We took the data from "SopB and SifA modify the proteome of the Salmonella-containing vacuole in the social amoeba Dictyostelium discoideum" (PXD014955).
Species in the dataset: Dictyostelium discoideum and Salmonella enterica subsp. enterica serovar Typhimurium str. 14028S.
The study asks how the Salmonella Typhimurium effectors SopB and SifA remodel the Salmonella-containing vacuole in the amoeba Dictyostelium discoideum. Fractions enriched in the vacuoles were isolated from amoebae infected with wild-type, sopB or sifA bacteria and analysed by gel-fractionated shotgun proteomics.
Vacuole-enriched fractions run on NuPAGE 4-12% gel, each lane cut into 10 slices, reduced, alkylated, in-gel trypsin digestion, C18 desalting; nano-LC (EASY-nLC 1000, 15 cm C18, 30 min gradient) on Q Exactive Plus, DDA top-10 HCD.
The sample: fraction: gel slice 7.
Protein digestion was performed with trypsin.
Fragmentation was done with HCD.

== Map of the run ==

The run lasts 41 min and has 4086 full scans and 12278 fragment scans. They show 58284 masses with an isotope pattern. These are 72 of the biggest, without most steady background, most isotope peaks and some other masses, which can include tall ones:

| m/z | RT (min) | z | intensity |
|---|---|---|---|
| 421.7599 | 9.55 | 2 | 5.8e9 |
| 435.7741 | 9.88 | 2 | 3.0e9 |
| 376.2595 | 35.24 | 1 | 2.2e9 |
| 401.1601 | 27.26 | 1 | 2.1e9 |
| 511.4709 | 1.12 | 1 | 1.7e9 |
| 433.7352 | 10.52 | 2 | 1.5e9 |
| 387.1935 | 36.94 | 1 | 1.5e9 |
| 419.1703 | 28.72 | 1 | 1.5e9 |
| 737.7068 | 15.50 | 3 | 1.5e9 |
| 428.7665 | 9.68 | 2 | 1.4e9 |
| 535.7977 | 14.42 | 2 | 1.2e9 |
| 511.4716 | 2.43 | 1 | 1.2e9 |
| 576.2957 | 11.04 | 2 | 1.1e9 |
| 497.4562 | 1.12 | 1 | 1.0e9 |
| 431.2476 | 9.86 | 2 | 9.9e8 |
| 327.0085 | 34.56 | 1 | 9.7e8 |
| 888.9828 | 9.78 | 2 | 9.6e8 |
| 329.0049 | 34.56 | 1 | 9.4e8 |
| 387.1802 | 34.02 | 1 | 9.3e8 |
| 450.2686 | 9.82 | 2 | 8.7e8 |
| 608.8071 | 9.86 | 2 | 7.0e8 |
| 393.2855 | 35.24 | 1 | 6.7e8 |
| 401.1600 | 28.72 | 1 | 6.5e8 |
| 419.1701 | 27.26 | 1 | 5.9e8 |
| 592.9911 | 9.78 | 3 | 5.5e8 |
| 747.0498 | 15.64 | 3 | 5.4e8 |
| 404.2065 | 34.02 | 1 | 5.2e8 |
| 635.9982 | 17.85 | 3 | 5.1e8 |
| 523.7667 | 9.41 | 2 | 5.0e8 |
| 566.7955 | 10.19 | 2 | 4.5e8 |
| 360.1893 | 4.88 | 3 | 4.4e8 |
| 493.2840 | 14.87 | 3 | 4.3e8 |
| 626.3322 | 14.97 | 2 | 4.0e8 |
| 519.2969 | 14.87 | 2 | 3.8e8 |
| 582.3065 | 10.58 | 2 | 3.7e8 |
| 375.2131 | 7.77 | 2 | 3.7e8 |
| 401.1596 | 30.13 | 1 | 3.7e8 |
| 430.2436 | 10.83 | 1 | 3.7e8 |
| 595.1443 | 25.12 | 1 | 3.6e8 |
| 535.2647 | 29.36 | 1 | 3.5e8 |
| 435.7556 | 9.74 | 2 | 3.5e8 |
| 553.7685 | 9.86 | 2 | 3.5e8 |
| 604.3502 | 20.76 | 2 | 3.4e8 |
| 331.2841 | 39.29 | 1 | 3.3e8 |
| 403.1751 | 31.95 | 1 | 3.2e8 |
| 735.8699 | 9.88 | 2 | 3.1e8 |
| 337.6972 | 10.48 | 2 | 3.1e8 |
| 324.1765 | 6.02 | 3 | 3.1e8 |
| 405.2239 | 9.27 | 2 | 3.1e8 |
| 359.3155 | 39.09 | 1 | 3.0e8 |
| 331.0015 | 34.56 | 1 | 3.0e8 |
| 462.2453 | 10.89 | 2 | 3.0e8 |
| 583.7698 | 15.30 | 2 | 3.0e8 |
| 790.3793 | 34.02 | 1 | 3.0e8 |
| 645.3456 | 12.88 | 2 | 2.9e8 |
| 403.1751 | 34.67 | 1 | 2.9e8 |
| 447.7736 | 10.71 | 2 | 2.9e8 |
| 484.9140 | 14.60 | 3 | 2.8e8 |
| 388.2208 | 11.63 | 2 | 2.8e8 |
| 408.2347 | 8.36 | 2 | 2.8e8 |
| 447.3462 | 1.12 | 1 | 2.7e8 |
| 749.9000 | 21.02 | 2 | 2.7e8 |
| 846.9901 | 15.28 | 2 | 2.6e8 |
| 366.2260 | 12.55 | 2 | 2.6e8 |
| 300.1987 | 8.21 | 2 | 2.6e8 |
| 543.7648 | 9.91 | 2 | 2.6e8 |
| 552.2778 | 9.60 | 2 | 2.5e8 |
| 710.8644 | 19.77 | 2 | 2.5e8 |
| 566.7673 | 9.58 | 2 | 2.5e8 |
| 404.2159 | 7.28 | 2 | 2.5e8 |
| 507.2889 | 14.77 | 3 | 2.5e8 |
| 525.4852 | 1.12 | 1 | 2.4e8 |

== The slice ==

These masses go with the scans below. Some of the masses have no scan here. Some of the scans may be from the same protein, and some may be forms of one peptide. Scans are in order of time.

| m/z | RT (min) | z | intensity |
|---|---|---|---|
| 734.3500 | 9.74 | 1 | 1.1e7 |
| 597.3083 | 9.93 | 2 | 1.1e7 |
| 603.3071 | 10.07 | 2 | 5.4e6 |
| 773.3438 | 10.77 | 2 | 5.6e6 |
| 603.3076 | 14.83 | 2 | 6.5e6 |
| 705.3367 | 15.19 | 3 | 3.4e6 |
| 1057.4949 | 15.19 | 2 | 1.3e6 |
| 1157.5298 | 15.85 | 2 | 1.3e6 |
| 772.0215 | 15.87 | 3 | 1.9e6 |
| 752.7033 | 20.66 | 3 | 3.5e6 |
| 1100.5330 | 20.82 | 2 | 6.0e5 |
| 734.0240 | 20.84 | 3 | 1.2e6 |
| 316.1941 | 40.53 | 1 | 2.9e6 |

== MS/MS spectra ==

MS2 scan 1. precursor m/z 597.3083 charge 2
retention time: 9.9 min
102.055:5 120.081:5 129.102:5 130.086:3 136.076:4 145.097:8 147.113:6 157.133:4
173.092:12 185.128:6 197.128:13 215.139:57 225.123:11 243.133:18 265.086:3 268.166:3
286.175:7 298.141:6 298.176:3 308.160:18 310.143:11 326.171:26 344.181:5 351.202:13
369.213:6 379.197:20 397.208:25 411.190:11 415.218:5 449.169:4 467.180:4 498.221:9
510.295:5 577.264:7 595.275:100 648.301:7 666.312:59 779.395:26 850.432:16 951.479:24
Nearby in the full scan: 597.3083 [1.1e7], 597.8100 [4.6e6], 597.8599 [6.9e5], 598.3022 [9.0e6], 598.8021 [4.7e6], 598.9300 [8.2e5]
First choice: ELTALAPSTM(+31.99)K (0.90)
Source protein: Major actin (act1, P07830) (or a close relative)
Peaks accounted for:
- 102.055: a1
- 129.102: y1-18
- 130.086: y1-17
- 145.097: int. TA-28
- 147.113: y1
- 157.133: int. AL-28
- 173.092: int. TA
- 185.128: int. AL
- 215.139: a2
- 225.123: b2-18
- 243.133: b2
- 265.086: int. TM(+31.99)
- 268.166: int. LTA-18
- 286.175: int. LTA
- 298.141: y5^2
- 310.143: y2
- 326.171: b3-18
- 344.181: b3
- 369.213: int. LAPS
- 397.208: b4-18
- 411.190: y3
- 415.218: b4
- 449.169: int. PSTM(+31.99)
- 498.221: y4
- 510.295: b5-18
- 577.264: y5-18
- 595.275: y5
- 648.301: y6-18
- 666.312: y6
- 779.395: y7
- 850.432: y8
- 951.479: y9

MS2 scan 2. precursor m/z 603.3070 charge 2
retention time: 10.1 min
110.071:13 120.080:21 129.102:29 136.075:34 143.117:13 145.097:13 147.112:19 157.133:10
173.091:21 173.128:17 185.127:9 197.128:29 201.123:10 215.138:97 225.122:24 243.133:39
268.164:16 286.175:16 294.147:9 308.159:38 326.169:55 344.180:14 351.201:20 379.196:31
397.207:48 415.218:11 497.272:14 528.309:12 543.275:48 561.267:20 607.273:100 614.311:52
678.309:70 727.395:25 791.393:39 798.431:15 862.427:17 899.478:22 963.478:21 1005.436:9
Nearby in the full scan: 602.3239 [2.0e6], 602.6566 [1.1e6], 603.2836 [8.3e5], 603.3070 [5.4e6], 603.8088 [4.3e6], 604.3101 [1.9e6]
Relative to scan 1, the neutral mass is about 12.00 Da heavier. Recurring here: scan 1's b2, b3, b4 and y1. Moved by the same mass: that scan's y5 to 607.273, y6 to 678.309, y7 to 791.393, y8 to 862.427, y9 to 963.478.
First choice: ELTALAPS(+27.99)TM(+15.99)K (0.60); or ELTALAPST(+27.99)M(+15.99)K (0.25)
Same sequence; the site is what is uncertain.
Source protein: Major actin (act1, P07830) (or a close relative)
Fragments explained for the leading candidate:
- 129.102: y1-18
- 145.097: int. TA-28
- 147.112: y1
- 157.133: int. AL-28
- 173.091: int. TA
- 185.127: int. AL
- 215.138: a2
- 225.122: b2-18
- 243.133: b2
- 268.164: int. LTA-18
- 286.175: int. LTA
- 294.147: y2
- 326.169: b3-18
- 344.180: b3
- 397.207: b4-18
- 415.218: b4
- 543.275: y5-64
- 607.273: y5
- 614.311: y6-64
- 678.309: y6
- 727.395: y7-64
- 791.393: y7
- 798.431: y8-64
- 862.427: y8
- 899.478: y9-64
- 963.478: y9

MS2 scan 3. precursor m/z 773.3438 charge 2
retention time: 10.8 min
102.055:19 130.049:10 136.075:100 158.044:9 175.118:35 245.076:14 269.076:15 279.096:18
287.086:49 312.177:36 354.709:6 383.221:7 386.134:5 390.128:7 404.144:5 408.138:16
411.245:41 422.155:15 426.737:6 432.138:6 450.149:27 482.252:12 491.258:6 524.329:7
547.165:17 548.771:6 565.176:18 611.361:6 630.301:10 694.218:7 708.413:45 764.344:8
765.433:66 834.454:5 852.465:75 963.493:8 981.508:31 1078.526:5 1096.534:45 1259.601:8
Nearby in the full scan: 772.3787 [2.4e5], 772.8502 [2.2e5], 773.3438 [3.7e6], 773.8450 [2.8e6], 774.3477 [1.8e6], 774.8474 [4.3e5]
First choice: (+27.99)-EEYDESGPSIVHR (0.90)
Source protein: Major actin (act1, P07830) (or a close relative)
Peaks accounted for:
- 102.055: E immonium
- 130.049: a1
- 136.075: Y immonium
- 158.044: b1
- 175.118: y1
- 245.076: int. DE
- 269.076: b2-18
- 279.096: int. YD
- 287.086: b2
- 312.177: y2
- 354.709: y6^2
- 383.221: y7^2
- 390.128: int. EYD-18
- 408.138: int. EYD
- 411.245: y3
- 422.155: a3
- 426.737: y8^2
- 432.138: b3-18
- 450.149: b3
- 482.252: y9-18^2
- 491.258: y9^2
- 524.329: y4
- 547.165: b4-18
- 548.771: y10^2
- 565.176: b4
- 611.361: y5
- 630.301: y11^2
- 694.218: b5
- 708.413: y6
- 764.344: p-18^2
- 765.433: y7
- 834.454: y8-18
- 852.465: y8
- 963.493: y9-18
- 981.508: y9
- 1078.526: y10-18
- 1096.534: y10
- 1259.601: y11

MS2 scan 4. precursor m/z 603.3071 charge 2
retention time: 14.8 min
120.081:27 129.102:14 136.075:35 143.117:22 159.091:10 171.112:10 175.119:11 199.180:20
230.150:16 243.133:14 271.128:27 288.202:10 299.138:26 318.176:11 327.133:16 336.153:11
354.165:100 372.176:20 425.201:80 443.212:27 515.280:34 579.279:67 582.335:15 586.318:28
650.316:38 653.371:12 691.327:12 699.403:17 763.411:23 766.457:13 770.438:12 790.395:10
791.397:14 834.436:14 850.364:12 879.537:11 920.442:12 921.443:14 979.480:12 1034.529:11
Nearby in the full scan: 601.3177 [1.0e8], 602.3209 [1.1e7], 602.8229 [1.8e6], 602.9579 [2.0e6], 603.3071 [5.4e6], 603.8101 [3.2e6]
First choice: (+27.99)-ELTALAPSTM(+15.99)K (0.90)
Source protein: Major actin (act1, P07830) (or a close relative)
Peaks accounted for:
- 129.102: y1-18
- 230.150: y2-64
- 243.133: a2
- 271.128: b2
- 354.165: b3-18
- 372.176: b3
- 425.201: b4-18
- 443.212: b4
- 515.280: y5-64
- 579.279: y5
- 586.318: y6-64
- 650.316: y6
- 699.403: y7-64
- 770.438: y8-64
- 834.436: y8

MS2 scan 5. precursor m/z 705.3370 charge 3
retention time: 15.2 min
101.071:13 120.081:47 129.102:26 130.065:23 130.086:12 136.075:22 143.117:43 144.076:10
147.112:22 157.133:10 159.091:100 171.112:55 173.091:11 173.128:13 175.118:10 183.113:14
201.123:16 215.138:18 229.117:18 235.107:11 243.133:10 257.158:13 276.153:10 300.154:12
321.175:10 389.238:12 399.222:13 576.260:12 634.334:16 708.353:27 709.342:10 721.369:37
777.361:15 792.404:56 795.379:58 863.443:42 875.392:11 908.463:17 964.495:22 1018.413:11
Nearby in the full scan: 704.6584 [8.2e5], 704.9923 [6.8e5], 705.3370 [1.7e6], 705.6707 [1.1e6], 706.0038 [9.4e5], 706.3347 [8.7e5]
First choice: VALDFEAEM(+15.99)QTAASSSALEK (0.99)
Source protein: Major actin (act1, P07830) (or a close relative)
Peaks accounted for:
- 101.071: Q immonium
- 120.081: F immonium
- 129.102: y1-18
- 130.086: y1-17
- 143.117: a2
- 147.112: y1
- 171.112: b2
- 173.091: int. TA
- 201.123: int. LD-28
- 215.138: int. LE-28
- 229.117: int. LD
- 243.133: int. LE
- 276.153: y2
- 300.154: int. ALD
- 389.238: y3
- 399.222: b4
- 634.334: y6
- 721.369: y7
- 792.404: y8
- 863.443: y9
- 964.495: y10

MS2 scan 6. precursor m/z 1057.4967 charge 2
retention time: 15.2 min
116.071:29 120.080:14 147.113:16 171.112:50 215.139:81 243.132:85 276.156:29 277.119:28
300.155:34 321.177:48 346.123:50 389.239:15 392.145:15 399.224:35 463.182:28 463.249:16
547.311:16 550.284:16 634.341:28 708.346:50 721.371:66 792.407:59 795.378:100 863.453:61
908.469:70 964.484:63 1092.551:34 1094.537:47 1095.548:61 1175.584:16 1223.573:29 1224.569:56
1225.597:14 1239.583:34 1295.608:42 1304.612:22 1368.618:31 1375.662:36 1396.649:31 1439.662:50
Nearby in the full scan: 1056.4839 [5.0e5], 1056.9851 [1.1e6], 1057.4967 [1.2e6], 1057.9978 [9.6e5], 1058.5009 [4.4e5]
The same neutral mass as scan 5, in a different charge state and at about the same time. Recurring here: scan 5's y1, y2, y3, y6, y7, y8, y9 and y10.
First choice: VALDFEAEM(+15.99)QTAASSSALEK (0.99)
Source protein: Major actin (act1, P07830) (or a close relative)
Peaks accounted for:
- 120.080: F immonium
- 147.113: y1
- 171.112: b2
- 276.156: y2
- 300.155: int. ALD
- 389.239: y3
- 392.145: int. DFE
- 399.224: b4
- 463.182: int. DFEA
- 547.311: y5
- 634.341: y6
- 721.371: y7
- 792.407: y8
- 863.453: y9
- 964.484: y10
- 1092.551: y11
- 1175.584: y12-64
- 1239.583: y12
- 1368.618: y13
- 1375.662: y14-64
- 1439.662: y14

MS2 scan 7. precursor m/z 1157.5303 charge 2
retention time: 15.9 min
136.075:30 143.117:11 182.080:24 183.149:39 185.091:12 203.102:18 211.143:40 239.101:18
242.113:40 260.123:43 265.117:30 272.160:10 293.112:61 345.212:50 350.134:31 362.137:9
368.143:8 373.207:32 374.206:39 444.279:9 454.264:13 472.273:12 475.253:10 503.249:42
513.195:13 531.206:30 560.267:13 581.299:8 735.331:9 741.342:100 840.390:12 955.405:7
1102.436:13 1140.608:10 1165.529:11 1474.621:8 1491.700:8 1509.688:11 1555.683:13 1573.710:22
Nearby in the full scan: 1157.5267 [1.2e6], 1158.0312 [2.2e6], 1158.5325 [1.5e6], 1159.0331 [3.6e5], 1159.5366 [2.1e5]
First choice: TTGIVM(+15.99)DSGDGVSHTVPIYEGY (0.90)
Source protein: Major actin (act1, P07830) (or a close relative)
Peaks accounted for:
- 136.075: Y immonium
- 182.080: y1
- 183.149: int. PI-28
- 185.091: b2-18
- 203.102: b2
- 211.143: int. PI
- 239.101: y2
- 242.113: b3-18
- 260.123: b3
- 265.117: int. YE-28
- 272.160: int. TGI
- 293.112: int. YE
- 345.212: a4
- 350.134: y3-18
- 362.137: int. VM(+15.99)D
- 368.143: y3
- 373.207: b4
- 374.206: int. PIY
- 444.279: a5
- 454.264: b5-18
- 472.273: b5
- 503.249: int. PIYE
- 513.195: y4-18
- 531.206: y4
- 560.267: int. PIYEG
- 741.342: y6
- 1573.710: b16

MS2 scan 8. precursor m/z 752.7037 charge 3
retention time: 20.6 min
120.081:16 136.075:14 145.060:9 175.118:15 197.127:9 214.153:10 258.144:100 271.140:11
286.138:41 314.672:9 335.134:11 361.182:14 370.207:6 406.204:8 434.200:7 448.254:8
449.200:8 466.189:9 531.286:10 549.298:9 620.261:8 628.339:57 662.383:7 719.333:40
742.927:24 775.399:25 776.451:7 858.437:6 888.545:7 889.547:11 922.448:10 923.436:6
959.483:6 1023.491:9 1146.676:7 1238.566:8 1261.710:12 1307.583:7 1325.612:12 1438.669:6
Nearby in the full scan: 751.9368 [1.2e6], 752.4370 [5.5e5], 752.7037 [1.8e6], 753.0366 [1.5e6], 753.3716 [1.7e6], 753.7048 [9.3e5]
First choice: (+57.02)-DLYGNVVLSGGTTM(+15.99)FPGIADR (0.65); or D(+57.02)LYGNVVLSGGTTM(+15.99)FPGIADR (0.10)
Same sequence; the site is what is uncertain.
Source protein: Major actin (act1, P07830) (or a close relative), if the peptide is right
Fragments explained for the leading candidate:
- 120.081: F immonium
- 136.075: Y immonium
- 145.060: a1
- 175.118: y1
- 258.144: a2
- 271.140: int. GNV
- 286.138: b2
- 314.672: y6^2
- 335.134: int. YGN
- 361.182: y3
- 370.207: int. GNVV
- 434.200: int. YGNV
- 449.200: b3
- 531.286: y5
- 620.261: b5
- 628.339: y6
- 719.333: b6
- 775.399: y7
- 922.448: y8
- 1023.491: y9
- 1238.566: y12
- 1307.583: y13-18
- 1325.612: y13

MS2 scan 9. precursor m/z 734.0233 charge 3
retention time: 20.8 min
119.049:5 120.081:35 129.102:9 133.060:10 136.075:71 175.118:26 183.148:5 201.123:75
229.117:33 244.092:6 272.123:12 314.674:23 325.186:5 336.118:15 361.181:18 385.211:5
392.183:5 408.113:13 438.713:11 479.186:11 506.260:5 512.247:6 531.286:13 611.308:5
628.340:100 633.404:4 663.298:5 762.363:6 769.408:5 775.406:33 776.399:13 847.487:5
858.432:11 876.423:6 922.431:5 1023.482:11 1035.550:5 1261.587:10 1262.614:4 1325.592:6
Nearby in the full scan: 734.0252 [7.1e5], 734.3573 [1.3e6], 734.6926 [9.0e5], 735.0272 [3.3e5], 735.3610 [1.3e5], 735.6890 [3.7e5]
First choice: DLYGN(+0.98)VVLSGGTTM(+15.99)FPGIADR (0.95)
Source protein: Major actin (act1, P07830) (or a close relative)
Peaks accounted for:
- 120.081: F immonium
- 136.075: Y immonium
- 175.118: y1
- 201.123: a2
- 229.117: b2
- 272.123: int. GN(+0.98)V
- 314.674: y6^2
- 336.118: int. YGN(+0.98)
- 361.181: y3
- 392.183: b3
- 512.247: y9^2
- 531.286: y5
- 611.308: y6-17
- 628.340: y6
- 663.298: b6
- 762.363: b7
- 775.406: y7
- 858.432: b8-17
- 876.423: y17^2
- 922.431: y8
- 1023.482: y9
- 1261.587: b13-17
- 1325.592: y13

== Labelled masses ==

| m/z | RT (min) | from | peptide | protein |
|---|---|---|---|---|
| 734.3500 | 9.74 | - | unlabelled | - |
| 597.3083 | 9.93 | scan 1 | ELTALAPSTM(+31.99)K | act1 (or a close relative) |
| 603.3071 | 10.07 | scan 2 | ELTALAPS(+27.99)TM(+15.99)K (site uncertain) | act1 (or a close relative) |
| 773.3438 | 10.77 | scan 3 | (+27.99)-EEYDESGPSIVHR | act1 (or a close relative) |
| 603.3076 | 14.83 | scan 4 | (+27.99)-ELTALAPSTM(+15.99)K | act1 (or a close relative) |
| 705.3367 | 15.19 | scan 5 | VALDFEAEM(+15.99)QTAASSSALEK | act1 (or a close relative) |
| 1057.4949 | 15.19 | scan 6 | VALDFEAEM(+15.99)QTAASSSALEK | act1 (or a close relative) |
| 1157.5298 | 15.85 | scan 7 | TTGIVM(+15.99)DSGDGVSHTVPIYEGY | act1 (or a close relative) |
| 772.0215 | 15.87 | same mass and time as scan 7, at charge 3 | TTGIVM(+15.99)DSGDGVSHTVPIYEGY | act1 (or a close relative) |
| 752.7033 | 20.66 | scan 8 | (+57.02)-DLYGNVVLSGGTTM(+15.99)FPGIADR (uncertain) | act1 (or a close relative), if the peptide is right |
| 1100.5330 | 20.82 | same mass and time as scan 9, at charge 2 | DLYGN(+0.98)VVLSGGTTM(+15.99)FPGIADR | act1 (or a close relative) |
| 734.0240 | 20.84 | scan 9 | DLYGN(+0.98)VVLSGGTTM(+15.99)FPGIADR | act1 (or a close relative) |
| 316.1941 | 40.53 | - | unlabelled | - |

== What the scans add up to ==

- Scans 1, 2, 3, 4, 5, 6, 7 and 9: 5 peptides of Major actin (act1, P07830). These scans cover residues 149-170, 220-239, 293-313, 317-327 and 361-373 of its 376 residues. Each could also come from a close relative. Scan 8 may belong here too.